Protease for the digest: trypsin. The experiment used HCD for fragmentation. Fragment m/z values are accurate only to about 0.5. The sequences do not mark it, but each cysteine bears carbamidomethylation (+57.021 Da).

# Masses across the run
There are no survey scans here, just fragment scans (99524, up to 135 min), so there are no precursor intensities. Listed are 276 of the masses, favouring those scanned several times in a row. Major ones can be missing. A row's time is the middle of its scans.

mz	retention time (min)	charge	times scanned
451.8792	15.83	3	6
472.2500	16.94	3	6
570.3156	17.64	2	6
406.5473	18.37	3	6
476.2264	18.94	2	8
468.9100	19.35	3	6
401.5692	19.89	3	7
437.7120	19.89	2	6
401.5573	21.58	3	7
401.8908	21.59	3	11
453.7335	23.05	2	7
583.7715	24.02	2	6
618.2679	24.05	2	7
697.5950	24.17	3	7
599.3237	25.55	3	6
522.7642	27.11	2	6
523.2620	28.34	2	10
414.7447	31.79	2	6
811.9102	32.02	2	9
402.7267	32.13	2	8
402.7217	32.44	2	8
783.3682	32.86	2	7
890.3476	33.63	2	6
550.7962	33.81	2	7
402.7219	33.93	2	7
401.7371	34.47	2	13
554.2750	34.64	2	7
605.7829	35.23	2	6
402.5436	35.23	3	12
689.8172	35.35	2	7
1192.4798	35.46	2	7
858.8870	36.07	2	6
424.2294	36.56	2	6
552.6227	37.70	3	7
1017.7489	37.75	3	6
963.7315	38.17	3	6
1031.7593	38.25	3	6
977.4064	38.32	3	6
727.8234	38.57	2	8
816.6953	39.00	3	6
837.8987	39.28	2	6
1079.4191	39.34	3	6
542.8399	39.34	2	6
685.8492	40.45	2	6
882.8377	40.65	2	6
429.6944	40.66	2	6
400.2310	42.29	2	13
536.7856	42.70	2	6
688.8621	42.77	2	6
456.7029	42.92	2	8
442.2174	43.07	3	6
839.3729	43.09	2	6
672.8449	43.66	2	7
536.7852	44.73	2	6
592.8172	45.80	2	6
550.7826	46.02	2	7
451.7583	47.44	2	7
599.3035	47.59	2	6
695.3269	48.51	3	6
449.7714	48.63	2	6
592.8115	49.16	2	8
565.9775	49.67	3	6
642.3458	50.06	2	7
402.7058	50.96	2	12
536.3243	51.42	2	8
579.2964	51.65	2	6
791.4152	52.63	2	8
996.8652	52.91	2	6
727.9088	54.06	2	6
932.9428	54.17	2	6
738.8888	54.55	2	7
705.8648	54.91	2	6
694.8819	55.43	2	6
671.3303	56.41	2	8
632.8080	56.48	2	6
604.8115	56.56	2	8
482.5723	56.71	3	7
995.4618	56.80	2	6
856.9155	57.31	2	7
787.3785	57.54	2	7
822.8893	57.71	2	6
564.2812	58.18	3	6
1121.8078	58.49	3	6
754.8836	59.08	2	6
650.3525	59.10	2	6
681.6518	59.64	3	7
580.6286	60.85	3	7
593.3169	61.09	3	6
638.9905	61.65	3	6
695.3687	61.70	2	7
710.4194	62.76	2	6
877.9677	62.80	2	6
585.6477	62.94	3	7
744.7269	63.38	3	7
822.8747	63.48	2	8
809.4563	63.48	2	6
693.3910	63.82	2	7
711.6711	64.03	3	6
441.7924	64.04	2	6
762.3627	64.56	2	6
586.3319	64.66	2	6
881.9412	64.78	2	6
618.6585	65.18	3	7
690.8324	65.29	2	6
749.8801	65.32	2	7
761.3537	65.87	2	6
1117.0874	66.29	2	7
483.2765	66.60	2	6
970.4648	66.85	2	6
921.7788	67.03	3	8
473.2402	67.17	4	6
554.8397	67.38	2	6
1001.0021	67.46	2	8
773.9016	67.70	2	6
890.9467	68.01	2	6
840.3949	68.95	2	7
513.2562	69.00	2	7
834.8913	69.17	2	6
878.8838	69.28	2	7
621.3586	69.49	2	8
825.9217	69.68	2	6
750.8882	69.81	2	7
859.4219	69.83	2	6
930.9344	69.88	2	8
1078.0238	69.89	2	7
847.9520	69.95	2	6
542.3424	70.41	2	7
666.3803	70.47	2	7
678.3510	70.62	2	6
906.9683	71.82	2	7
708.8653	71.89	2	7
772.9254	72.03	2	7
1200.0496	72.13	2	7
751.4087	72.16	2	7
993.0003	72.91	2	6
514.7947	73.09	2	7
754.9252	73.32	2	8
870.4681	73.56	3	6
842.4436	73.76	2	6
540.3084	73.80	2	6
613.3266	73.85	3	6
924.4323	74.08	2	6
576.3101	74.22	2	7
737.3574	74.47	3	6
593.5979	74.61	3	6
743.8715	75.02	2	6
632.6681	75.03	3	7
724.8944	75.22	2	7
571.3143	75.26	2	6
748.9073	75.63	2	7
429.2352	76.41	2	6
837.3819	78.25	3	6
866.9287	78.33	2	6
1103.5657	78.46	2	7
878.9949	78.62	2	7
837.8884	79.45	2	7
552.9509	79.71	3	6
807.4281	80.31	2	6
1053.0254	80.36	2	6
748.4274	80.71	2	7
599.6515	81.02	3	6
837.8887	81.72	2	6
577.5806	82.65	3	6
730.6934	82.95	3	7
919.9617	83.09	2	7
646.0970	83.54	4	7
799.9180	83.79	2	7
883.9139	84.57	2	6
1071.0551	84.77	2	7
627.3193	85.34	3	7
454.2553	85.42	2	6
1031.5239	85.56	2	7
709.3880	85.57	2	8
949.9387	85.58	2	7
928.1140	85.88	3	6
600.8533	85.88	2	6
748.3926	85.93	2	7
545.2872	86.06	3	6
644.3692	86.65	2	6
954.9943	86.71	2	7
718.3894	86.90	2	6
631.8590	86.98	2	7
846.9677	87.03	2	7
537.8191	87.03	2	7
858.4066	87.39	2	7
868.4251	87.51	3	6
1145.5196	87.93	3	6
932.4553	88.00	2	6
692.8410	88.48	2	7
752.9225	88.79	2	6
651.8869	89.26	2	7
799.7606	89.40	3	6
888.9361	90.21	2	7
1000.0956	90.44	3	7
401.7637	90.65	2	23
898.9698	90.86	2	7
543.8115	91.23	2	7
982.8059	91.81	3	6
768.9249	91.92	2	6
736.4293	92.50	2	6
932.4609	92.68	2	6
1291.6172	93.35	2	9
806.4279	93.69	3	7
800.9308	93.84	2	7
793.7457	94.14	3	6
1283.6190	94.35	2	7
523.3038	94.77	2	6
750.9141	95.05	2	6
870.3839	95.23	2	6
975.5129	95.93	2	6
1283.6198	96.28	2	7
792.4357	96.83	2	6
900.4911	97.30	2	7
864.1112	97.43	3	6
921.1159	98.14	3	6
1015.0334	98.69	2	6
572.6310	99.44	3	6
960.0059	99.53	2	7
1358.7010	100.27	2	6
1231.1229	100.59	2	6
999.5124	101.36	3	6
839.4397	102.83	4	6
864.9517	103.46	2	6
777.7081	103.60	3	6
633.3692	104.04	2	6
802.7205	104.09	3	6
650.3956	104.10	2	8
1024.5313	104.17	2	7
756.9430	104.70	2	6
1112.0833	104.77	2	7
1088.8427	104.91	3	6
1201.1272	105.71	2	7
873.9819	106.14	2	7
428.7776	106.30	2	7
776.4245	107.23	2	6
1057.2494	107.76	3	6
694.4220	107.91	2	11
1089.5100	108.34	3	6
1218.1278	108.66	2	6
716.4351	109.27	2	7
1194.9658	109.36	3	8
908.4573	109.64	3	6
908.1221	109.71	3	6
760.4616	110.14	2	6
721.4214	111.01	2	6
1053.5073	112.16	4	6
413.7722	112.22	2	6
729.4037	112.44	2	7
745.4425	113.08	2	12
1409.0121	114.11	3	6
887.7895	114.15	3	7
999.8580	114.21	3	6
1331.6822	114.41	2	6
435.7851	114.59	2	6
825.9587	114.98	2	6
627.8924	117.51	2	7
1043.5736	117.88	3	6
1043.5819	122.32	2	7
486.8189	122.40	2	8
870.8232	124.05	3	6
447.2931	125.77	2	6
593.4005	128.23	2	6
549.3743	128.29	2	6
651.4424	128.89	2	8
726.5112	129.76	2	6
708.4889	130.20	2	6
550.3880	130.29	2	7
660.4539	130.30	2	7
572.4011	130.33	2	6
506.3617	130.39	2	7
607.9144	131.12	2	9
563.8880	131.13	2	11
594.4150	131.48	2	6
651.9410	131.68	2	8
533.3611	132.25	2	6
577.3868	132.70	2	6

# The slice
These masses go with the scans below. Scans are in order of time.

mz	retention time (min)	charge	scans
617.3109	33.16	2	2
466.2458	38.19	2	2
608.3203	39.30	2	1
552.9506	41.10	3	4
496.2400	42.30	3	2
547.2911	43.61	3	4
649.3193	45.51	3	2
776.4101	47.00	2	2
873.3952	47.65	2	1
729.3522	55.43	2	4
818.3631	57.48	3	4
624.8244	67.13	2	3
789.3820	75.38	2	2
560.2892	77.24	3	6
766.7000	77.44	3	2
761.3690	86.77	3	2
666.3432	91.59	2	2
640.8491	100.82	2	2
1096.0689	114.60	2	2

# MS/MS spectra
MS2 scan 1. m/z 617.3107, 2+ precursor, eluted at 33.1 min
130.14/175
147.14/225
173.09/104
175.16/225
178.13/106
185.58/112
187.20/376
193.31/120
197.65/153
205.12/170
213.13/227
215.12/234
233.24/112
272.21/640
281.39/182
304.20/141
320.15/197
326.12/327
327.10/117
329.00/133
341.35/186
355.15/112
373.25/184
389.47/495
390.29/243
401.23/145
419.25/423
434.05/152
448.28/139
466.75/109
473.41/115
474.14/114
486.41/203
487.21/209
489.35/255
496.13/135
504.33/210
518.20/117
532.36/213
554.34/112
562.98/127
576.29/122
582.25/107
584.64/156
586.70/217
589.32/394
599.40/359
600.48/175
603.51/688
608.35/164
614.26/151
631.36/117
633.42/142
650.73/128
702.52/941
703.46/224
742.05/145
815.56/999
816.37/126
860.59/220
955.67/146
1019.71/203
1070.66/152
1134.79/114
Annotated peaks: 130.14 y1-NH3, 147.14 y1, 187.20 a2, 215.12 b2, 272.21 b3, 373.25 y3-NH3, 390.29 y3, 401.23 b4-H2O, 419.25 b4, 504.33 y4, 532.36 b5, 603.51 y5, 608.35 parent-H2O^2, 631.36 b6, 702.52 y6, 703.46 y6 13C, 815.56 y7, 816.37 y7 13C, 1019.71 y9, 1070.66 b10-NH3
Candidates, best first:
1) VDGM[Oxidation]IVVNNEK: 99%

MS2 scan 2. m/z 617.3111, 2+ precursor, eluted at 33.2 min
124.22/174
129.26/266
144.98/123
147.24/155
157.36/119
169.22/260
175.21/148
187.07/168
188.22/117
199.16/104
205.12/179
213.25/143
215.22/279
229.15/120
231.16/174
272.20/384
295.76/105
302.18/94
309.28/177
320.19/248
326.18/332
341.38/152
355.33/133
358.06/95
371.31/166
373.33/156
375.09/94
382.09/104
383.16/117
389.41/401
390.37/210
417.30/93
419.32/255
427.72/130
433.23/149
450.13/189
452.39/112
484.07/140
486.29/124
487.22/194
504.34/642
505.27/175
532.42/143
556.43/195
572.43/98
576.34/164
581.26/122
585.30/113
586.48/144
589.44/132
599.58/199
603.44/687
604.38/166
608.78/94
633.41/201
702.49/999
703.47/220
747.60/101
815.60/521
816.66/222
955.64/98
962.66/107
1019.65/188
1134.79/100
Same precursor as scan 1 and at about the same time. Recurring here: that scan's b4, b5, y1, y4, y5, y6, y7 and y9.
Annotated peaks: 129.26 y1-H2O, 147.24 y1, 215.22 b2, 272.20 b3, 373.33 y3-NH3, 419.32 b4, 504.34 y4, 505.27 y4 13C, 532.42 b5, 603.44 y5, 604.38 y5 13C, 702.49 y6, 703.47 y6 13C, 815.60 y7, 816.66 y7 13C, 962.66 y8, 1019.65 y9, 1134.79 y10
Candidates, best first:
1) VDGM[Oxidation]IVVNNEK: 99%

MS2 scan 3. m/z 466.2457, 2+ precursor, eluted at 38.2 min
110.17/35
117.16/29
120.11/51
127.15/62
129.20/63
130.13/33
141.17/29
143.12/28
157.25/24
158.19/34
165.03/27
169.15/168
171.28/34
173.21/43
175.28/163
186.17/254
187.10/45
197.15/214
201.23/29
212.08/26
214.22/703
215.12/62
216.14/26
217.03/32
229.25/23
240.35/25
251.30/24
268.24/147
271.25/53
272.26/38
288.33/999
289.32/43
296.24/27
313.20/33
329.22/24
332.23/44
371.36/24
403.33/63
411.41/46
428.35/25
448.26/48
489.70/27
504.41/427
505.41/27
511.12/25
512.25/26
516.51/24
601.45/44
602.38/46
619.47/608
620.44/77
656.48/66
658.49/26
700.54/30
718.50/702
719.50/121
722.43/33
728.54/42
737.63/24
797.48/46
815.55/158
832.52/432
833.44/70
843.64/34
Annotated peaks: 157.25 y1-H2O, 158.19 y1-NH3, 175.28 y1, 186.17 a2, 197.15 b2-NH3, 214.22 b2, 271.25 y2-NH3, 288.33 y2, 296.24 b3-NH3, 403.33 y3, 428.35 b4, 504.41 y4, 505.41 y4 13C, 512.25 b5-NH3, 601.45 y5-H2O, 602.38 y5-NH3, 619.47 y5, 620.44 y5 13C, 700.54 y6-H2O, 718.50 y6, 719.50 y6 13C, 815.55 y7-NH3, 832.52 y7, 833.44 y7 13C
Candidates, best first:
1) VNVDTDLR: 99%

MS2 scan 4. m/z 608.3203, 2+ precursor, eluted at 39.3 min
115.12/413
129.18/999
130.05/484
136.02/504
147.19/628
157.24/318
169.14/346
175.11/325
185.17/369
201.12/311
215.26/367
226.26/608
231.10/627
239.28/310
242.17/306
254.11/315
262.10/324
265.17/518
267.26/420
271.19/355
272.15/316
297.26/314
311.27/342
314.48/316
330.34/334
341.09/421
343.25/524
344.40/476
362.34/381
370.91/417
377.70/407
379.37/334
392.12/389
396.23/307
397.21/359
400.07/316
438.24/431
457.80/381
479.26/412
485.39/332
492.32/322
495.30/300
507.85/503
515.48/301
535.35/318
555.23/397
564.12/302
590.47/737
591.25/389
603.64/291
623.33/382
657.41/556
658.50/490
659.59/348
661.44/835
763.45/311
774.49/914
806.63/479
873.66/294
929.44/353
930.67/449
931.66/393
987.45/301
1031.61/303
Annotated peaks: 175.11 y1, 201.12 b2, 343.25 b4, 590.47 y5, 661.44 y6, 774.49 y7, 873.66 y8
Candidates, best first:
1) EAAAVLANETAR: 99%

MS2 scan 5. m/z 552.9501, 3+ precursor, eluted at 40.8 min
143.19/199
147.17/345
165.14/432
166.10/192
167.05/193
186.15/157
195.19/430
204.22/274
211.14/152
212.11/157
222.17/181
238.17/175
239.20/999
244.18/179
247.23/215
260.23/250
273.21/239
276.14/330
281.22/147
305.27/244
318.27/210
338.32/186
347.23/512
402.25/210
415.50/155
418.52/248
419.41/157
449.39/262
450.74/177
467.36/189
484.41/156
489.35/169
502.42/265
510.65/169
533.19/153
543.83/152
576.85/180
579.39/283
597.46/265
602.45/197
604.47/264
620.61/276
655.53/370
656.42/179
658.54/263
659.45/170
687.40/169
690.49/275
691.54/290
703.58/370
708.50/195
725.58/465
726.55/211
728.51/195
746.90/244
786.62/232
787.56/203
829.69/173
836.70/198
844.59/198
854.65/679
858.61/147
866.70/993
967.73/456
Annotated peaks: 147.17 y1, 260.23 y2, 276.14 b2, 347.23 b3, 402.25 b8^2, 484.41 y8^2, 576.85 y10^2, 597.46 y5, 620.61 y11^2, 690.49 b7, 691.54 y13^2, 708.50 y6-NH3, 725.58 y6, 726.55 y6 13C, 854.65 y7, 967.73 y8
Candidates, best first:
1) M[Oxidation]QAASGQLQ[Deamidated]QSHLLK: 75%
2) M[Oxidation]QAASGQLQQ[Deamidated]SHLLK: 20%
The doubt is over which residue is modified.

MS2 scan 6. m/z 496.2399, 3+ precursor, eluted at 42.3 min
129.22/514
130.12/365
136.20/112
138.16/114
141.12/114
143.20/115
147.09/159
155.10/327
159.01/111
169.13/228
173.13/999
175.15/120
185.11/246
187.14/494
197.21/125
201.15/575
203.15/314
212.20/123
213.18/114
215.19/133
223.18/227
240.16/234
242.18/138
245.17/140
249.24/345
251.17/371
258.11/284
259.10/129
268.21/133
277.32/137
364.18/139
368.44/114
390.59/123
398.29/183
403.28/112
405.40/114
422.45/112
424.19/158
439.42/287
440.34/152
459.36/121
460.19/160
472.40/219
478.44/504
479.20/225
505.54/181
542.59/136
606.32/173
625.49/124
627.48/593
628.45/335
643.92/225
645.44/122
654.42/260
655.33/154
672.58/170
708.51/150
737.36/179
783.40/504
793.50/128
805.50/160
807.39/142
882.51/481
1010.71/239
Annotated peaks: 129.22 y1-H2O, 136.20 imm Y, 147.09 y1, 173.13 a2, 201.15 b2, 439.42 y3, 606.32 b10^2, 643.92 y10^2, 654.42 y5, 708.51 y11^2, 783.40 y6, 882.51 y7, 1010.71 y8
Candidates, best first:
1) AEFEKVESQYEK: 99%

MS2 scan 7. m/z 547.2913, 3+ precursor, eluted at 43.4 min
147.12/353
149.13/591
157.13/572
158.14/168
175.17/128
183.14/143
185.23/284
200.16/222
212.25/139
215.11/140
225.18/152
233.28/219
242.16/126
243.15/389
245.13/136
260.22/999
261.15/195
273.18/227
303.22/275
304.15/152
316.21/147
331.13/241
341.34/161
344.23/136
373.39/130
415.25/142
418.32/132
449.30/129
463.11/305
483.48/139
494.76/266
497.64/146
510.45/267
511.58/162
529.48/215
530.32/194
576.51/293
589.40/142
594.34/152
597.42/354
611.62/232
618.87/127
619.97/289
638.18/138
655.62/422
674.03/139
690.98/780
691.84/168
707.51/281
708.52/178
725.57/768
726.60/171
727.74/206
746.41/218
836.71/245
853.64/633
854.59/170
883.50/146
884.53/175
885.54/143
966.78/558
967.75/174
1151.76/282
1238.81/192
Annotated peaks: 147.12 y1, 242.16 b2-H2O or y2-H2O, 243.15 b2-NH3 or y2-NH3, 260.22 y2 or b2, 303.22 a3, 331.13 b3, 373.39 y3, 449.30 b9-H2O^2, 510.45 y4, 576.51 y10^2, 597.42 y5, 619.97 y11^2, 655.62 y12^2, 690.98 y13^2 or b13^2, 707.51 y6-H2O, 725.57 y6, 726.60 y6 13C, 853.64 y7, 854.59 y7 13C, 966.78 y8, 967.75 y8 13C, 1151.76 y10, 1238.81 y11
Candidates, best first:
1) MQAASGQLQQSHLLK: 99%

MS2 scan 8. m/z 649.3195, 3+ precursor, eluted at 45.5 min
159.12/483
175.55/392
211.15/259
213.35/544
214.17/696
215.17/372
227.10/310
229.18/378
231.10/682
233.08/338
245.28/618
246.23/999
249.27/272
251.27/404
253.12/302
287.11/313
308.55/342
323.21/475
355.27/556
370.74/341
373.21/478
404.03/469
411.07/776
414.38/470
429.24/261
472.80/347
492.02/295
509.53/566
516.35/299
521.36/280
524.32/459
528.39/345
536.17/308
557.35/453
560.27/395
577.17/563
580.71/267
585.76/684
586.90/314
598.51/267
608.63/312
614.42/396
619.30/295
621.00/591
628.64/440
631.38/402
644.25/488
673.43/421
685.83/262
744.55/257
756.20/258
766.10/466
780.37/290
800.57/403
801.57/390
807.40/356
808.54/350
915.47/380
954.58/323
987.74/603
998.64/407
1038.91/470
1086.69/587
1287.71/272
Annotated peaks: 245.28 b2, 246.23 y2, 429.24 b4-H2O, 560.27 b5, 673.43 y6, 987.74 y9, 1287.71 y12
Candidates, best first:
1) DETTIVDGKGEQAQIDAR: 99%

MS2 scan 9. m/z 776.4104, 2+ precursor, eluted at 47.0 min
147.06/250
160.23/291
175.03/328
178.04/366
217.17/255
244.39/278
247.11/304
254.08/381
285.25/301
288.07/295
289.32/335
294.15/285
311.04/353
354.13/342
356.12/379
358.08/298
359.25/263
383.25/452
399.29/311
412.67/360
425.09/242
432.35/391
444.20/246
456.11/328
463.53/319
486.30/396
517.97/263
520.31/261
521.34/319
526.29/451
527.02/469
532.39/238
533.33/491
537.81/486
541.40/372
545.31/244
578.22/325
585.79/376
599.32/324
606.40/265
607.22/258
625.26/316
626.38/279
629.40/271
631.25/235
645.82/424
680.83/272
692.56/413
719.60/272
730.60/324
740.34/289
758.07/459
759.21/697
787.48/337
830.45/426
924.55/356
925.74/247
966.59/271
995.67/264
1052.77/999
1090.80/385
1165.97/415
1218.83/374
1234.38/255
Annotated peaks: 288.07 b3, 517.97 y10-H2O^2, 527.02 y10^2, 532.39 y4, 631.25 y5, 730.60 y6, 787.48 y7, 924.55 y8, 925.74 y8 13C, 995.67 y9, 1052.77 y10, 1165.97 y11
Candidates, best first:
1) SAEVLGAHGVVVEER: 99%

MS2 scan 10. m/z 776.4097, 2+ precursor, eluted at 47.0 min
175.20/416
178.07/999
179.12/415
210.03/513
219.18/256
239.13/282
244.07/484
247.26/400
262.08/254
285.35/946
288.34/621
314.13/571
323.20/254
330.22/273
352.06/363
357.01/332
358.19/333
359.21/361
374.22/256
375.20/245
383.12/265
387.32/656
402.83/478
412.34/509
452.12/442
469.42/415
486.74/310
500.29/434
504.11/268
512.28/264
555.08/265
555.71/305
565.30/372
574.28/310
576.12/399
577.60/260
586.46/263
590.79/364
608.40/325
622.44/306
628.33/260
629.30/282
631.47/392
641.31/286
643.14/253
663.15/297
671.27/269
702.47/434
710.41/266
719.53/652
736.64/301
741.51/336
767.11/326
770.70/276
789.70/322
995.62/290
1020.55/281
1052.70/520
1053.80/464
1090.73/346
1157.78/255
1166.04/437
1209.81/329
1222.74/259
Same precursor as scan 9 and at about the same time. The peaks in common include that scan's b3, y5, y9 and y10.
Annotated peaks: 175.20 y1, 288.34 b3, 387.32 b4, 500.29 b5, 628.33 b7, 631.47 y5, 995.62 y9, 1020.55 b11, 1052.70 y10
Candidates, best first:
1) SAEVLGAHGVVVEER: 99%

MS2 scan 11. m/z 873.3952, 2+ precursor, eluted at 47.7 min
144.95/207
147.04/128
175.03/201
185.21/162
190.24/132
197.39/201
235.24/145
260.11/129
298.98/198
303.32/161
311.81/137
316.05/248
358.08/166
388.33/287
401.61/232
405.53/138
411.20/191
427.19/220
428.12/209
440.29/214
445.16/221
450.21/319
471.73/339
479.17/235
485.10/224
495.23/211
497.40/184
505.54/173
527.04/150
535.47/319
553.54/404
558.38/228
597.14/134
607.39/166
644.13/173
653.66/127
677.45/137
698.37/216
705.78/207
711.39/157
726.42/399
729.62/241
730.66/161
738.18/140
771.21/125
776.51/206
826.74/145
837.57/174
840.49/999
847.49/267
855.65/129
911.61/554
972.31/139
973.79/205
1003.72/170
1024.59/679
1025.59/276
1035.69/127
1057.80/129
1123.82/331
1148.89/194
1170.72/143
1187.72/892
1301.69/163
Annotated peaks: 260.11 b3, 427.19 b5-H2O, 445.16 b5, 558.38 b6, 607.39 y5-H2O, 726.42 y6, 840.49 y8, 911.61 y9, 1024.59 y10, 1025.59 y10 13C, 1187.72 y11
Candidates, best first:
1) SGDGQIYLAGGTESM[Oxidation]SR isolated at M+1: 99%

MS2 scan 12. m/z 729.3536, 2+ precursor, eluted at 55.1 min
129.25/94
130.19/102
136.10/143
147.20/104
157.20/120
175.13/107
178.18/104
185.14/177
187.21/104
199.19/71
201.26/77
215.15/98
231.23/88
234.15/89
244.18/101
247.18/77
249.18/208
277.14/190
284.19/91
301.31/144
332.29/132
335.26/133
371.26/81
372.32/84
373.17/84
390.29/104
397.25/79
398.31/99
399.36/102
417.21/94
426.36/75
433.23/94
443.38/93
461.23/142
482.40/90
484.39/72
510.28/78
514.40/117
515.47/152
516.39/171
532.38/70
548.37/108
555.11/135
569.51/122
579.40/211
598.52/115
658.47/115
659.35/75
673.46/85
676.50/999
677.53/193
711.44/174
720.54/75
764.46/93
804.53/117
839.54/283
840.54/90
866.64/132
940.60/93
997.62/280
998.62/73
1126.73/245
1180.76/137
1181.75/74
Annotated peaks: 129.25 y1-H2O, 130.19 y1-NH3, 136.10 imm Y, 147.20 y1, 157.20 a2, 185.14 b2, 234.15 y2, 332.29 b3, 335.26 y3, 433.23 a4, 443.38 b4-H2O, 461.23 b4, 482.40 y4, 579.40 y5, 658.47 y6-H2O, 676.50 y6, 677.53 y6 13C, 720.54 parent-H2O^2, 764.46 b7-H2O, 839.54 y7, 840.54 y7 13C, 940.60 y8, 997.62 y9, 998.62 y9 13C, 1126.73 y10
Candidates, best first:
1) IAM[Oxidation]EGTYPPFTSK: 99%

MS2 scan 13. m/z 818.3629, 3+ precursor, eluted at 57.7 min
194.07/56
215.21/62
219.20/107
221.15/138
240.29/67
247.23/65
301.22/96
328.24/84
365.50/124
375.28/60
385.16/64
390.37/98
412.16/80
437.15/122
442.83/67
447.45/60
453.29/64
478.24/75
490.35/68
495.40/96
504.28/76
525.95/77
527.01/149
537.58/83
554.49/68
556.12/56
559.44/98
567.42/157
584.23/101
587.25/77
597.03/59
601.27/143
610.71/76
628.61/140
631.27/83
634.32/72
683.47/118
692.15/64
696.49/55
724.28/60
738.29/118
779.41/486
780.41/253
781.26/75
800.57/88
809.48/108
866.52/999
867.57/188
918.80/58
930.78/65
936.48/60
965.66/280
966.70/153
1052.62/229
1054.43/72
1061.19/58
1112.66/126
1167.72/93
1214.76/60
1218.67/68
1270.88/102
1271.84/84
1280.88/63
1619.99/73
Annotated peaks: no ion series assigned
Candidates, best first: no peptide assigned

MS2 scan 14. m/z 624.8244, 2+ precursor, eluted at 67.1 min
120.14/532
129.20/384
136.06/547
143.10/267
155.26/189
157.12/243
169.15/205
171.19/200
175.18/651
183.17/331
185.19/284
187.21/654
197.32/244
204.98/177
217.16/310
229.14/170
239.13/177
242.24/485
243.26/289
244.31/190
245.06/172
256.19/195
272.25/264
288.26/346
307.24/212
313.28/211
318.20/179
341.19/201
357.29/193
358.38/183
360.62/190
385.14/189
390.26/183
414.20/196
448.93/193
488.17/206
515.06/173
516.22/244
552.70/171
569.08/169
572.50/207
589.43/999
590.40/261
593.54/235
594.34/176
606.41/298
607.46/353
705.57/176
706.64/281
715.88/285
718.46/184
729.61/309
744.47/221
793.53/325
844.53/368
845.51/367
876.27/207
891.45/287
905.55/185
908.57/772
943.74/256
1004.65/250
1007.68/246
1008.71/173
Annotated peaks: 120.14 imm F, 129.20 b2, 157.12 y1-H2O, 175.18 y1, 242.24 b3, 288.26 y2, 313.28 a4, 341.19 b4, 589.43 y5, 590.40 y5 13C, 793.53 y7, 891.45 y8-NH3, 908.57 y8, 1007.68 y9, 1008.71 y9 13C
Candidates, best first:
1) AGLVDGM[Oxidation]PGFIR: 95%

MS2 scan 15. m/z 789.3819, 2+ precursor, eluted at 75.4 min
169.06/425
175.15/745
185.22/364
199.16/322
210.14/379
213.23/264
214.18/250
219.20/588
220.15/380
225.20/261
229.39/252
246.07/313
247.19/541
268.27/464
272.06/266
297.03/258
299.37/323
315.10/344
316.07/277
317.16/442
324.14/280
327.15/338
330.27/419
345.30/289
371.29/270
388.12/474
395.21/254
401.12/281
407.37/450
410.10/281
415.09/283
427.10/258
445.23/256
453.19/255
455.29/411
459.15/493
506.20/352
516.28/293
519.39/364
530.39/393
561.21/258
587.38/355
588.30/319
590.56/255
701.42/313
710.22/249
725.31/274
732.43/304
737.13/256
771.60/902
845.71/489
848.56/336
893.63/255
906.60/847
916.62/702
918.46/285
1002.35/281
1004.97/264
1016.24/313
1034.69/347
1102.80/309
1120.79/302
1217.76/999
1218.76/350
Annotated peaks: 175.15 y1, 246.07 y2, 317.16 b4, 427.10 b5-H2O, 445.23 b5, 516.28 a6, 587.38 y5, 906.60 y8, 1034.69 y9
Candidates, best first:
1) GSDGQVQGFDIDIAR: 90%

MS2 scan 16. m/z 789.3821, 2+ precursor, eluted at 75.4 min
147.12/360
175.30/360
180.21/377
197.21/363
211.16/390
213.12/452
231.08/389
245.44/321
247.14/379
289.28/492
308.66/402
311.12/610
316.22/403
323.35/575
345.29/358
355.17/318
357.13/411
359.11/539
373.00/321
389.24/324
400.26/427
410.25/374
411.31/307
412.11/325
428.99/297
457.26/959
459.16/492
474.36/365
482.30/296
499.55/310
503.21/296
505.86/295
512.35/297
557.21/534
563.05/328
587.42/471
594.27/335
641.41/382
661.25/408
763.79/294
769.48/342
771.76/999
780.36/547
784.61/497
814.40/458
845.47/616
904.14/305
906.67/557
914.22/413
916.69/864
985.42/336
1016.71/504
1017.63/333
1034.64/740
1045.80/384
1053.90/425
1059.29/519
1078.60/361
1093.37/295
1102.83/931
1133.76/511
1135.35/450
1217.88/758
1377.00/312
The same precursor as scan 15 and at about the same time. Recurring here: that scan's y1, y5, y8 and y9.
Annotated peaks: 175.30 y1, 359.11 y3, 474.36 y4, 587.42 y5, 780.36 parent-H2O^2, 906.67 y8, 1034.64 y9, 1133.76 y10
Candidates, best first:
1) GSDGQVQGFDIDIAR: 99%

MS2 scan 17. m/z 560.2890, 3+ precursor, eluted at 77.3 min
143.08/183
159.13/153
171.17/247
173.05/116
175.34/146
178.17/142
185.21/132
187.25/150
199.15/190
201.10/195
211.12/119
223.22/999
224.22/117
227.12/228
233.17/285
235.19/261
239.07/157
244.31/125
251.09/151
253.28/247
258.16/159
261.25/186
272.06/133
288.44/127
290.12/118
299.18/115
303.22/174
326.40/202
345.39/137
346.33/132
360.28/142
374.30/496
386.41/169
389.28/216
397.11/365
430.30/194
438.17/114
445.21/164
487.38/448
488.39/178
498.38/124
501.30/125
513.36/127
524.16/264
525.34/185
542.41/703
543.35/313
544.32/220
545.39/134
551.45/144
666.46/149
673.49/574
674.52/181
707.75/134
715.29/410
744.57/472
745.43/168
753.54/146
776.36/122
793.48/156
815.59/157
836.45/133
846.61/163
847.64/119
Annotated peaks: 175.34 y1, 261.25 b2, 303.22 y2, 374.30 y3, 397.11 b8^2, 487.38 y4, 488.39 y4 13C, 666.46 y14^2, 673.49 y6, 674.52 y6 13C, 744.57 y7, 745.43 y7 13C, 793.48 b8, 815.59 y8
Candidates, best first:
1) FLSSGTAEAAADAIAQR: 90%

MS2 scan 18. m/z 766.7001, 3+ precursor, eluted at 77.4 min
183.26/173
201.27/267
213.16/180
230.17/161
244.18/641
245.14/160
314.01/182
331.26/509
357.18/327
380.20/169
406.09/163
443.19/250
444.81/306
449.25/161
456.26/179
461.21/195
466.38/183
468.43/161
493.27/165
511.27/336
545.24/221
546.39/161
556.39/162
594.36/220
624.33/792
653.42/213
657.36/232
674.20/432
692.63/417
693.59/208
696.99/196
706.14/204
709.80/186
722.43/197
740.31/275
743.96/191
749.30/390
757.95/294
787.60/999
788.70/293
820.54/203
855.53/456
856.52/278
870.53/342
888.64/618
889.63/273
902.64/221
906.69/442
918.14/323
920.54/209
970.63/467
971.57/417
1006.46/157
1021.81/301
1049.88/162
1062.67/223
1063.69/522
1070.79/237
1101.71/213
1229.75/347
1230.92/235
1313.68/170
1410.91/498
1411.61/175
Annotated peaks: 244.18 y2, 331.26 y3, 380.20 b4-H2O, 444.81 b8^2, 493.27 b5-H2O or b9^2, 511.27 b5, 545.24 y5, 624.33 b6, 657.36 y11^2, 692.63 y6, 693.59 y6 13C, 696.99 y12-H2O^2, 706.14 y12^2, 722.43 b13^2, 787.60 b7, 788.70 b7 13C, 855.53 y7, 856.52 y7 13C, 870.53 b8-H2O, 888.64 b8, 889.63 b8 13C, 970.63 y8, 1229.75 b11, 1230.92 b11 13C, 1313.68 y11, 1410.91 y12
Candidates, best first:
1) KGDPLLYTPDEVDYM[Oxidation]DVSPK: 99%

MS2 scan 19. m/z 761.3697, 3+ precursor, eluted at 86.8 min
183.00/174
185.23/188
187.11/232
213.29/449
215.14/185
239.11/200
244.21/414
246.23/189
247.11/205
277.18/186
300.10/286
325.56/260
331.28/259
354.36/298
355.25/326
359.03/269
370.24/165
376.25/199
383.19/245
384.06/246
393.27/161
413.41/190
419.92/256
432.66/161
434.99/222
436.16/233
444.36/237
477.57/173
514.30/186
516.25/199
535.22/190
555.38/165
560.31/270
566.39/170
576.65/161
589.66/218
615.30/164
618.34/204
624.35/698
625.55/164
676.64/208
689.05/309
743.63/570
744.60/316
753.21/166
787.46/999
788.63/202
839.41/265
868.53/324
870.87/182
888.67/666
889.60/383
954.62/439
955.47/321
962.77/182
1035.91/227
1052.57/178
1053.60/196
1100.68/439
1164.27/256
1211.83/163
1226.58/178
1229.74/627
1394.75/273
Against scan 18, this peptide measures about 15.99 Da lighter. The peaks in common include that scan's b6, b7, b8, b11, y2 and y3. Moved by the same mass: that scan's y6 to 676.64, y7 to 839.41, y8 to 954.62, y12 to 1394.75.
Annotated peaks: 244.21 y2, 331.28 y3, 413.41 y4-NH3, 615.30 b11^2, 624.35 b6, 676.64 y6, 689.05 y12-H2O^2, 787.46 b7, 788.63 b7 13C, 839.41 y7, 888.67 b8, 889.60 b8 13C, 954.62 y8, 955.47 y8 13C, 1053.60 y9, 1100.68 b10, 1229.74 b11, 1394.75 y12
Candidates, best first:
1) KGDPLLYTPDEVDYMDVSPK: 99%

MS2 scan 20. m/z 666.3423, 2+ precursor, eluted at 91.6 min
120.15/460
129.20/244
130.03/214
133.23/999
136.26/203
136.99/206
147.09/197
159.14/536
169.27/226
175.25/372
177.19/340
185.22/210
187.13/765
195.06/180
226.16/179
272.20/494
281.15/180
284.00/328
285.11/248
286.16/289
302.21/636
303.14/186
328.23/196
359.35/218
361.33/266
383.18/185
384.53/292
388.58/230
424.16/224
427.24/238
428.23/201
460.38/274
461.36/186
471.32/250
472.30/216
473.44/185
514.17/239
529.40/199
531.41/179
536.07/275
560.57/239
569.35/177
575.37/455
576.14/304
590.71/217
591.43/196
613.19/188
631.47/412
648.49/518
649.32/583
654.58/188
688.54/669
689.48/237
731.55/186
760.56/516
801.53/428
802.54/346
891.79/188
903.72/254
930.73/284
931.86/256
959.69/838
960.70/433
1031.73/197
Annotated peaks: 159.14 a2, 175.25 y1, 187.13 b2, 302.21 b3, 460.38 y4, 531.41 b6, 575.37 y5, 688.54 y6, 689.48 y6 13C, 801.53 y7, 959.69 y9, 960.70 y9 13C
Candidates, best first:
1) DADAGTLIDAITR: 99%

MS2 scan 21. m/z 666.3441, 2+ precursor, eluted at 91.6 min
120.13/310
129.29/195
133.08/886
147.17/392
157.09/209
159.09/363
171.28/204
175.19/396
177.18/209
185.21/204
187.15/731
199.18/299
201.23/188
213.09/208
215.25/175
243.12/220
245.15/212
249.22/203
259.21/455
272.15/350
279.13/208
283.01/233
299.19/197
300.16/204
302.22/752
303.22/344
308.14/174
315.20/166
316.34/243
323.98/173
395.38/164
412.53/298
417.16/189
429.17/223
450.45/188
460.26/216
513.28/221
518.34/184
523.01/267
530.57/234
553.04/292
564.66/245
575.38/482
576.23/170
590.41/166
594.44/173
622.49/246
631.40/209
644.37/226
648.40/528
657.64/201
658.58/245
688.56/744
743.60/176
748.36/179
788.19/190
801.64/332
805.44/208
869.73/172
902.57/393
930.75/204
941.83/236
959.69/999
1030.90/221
The same precursor as scan 20 and at about the same time. Shared peaks include scan 20's b2, b3, y1, y4, y5, y6, y7 and y9.
Annotated peaks: 159.09 a2, 175.19 y1, 187.15 b2, 259.21 y2-NH3, 302.22 b3, 460.26 y4, 513.28 b6-H2O, 575.38 y5, 576.23 y5 13C, 644.37 b7, 657.64 parent-H2O^2, 688.56 y6, 801.64 y7, 902.57 y8, 959.69 y9
Candidates, best first:
1) DADAGTLIDAITR: 99%

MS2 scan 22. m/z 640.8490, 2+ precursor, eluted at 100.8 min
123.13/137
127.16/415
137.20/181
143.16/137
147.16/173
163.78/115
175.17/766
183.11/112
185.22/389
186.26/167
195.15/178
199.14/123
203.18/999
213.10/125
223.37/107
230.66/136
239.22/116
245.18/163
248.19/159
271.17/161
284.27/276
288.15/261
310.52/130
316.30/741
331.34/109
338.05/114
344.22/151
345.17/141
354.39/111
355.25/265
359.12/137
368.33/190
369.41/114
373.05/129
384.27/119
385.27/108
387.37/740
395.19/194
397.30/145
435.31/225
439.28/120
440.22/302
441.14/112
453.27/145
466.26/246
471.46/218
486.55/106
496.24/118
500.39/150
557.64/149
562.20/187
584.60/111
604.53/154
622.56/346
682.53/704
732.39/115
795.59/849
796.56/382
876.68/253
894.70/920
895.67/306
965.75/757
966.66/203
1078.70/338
Annotated peaks: 147.16 y1, 175.17 a2, 185.22 b2-H2O, 203.18 b2, 248.19 y2, 316.30 b3, 387.37 b4, 395.19 y3, 466.26 y4, 486.55 b5, 682.53 y6, 795.59 y7, 796.56 y7 13C, 894.70 y8, 895.67 y8 13C, 965.75 y9, 966.66 y9 13C, 1078.70 y10
Candidates, best first:
1) AMLAVLSEAFTK: 99%

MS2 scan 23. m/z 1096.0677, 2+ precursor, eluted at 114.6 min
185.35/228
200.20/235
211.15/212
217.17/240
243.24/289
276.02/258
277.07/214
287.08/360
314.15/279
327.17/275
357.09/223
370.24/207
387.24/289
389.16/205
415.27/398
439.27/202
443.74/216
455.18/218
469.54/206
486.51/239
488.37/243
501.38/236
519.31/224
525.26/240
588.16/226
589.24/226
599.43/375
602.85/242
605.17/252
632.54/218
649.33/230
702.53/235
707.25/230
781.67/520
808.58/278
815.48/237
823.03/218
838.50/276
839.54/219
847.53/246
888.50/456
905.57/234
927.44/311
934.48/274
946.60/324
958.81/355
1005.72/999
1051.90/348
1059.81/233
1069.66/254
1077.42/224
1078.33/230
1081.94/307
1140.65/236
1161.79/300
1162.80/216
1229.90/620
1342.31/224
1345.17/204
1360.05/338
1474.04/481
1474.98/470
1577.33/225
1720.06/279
Annotated peaks: 455.18 b4-NH3, 488.37 y4, 702.53 y6, 815.48 b7-H2O, 934.48 a8, 946.60 y8, 958.81 y17^2, 1059.81 b9, 1229.90 y11, 1474.04 y13, 1474.98 y13 13C, 1720.06 y15
Candidates, best first:
1) FQPVFVDEPSVEDTISILR: 90%

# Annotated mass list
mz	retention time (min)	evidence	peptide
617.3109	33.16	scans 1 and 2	VDGM[Oxidation]IVVNNEK
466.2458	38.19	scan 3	VNVDTDLR
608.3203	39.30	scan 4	EAAAVLANETAR
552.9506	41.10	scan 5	M[Oxidation]QAASGQLQ[Deamidated]QSHLLK (site uncertain)
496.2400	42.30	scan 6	AEFEKVESQYEK
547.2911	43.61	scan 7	MQAASGQLQQSHLLK
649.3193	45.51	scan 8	DETTIVDGKGEQAQIDAR
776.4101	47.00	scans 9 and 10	SAEVLGAHGVVVEER
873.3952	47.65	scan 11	SGDGQIYLAGGTESM[Oxidation]SR isolated at M+1
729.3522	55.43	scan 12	IAM[Oxidation]EGTYPPFTSK
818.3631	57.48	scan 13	unknown
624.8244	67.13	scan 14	AGLVDGM[Oxidation]PGFIR
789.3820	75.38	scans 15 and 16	GSDGQVQGFDIDIAR
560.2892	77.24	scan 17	FLSSGTAEAAADAIAQR
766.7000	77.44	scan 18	KGDPLLYTPDEVDYM[Oxidation]DVSPK
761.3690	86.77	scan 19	KGDPLLYTPDEVDYMDVSPK
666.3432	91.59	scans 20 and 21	DADAGTLIDAITR
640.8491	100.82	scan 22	AMLAVLSEAFTK
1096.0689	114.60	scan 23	FQPVFVDEPSVEDTISILR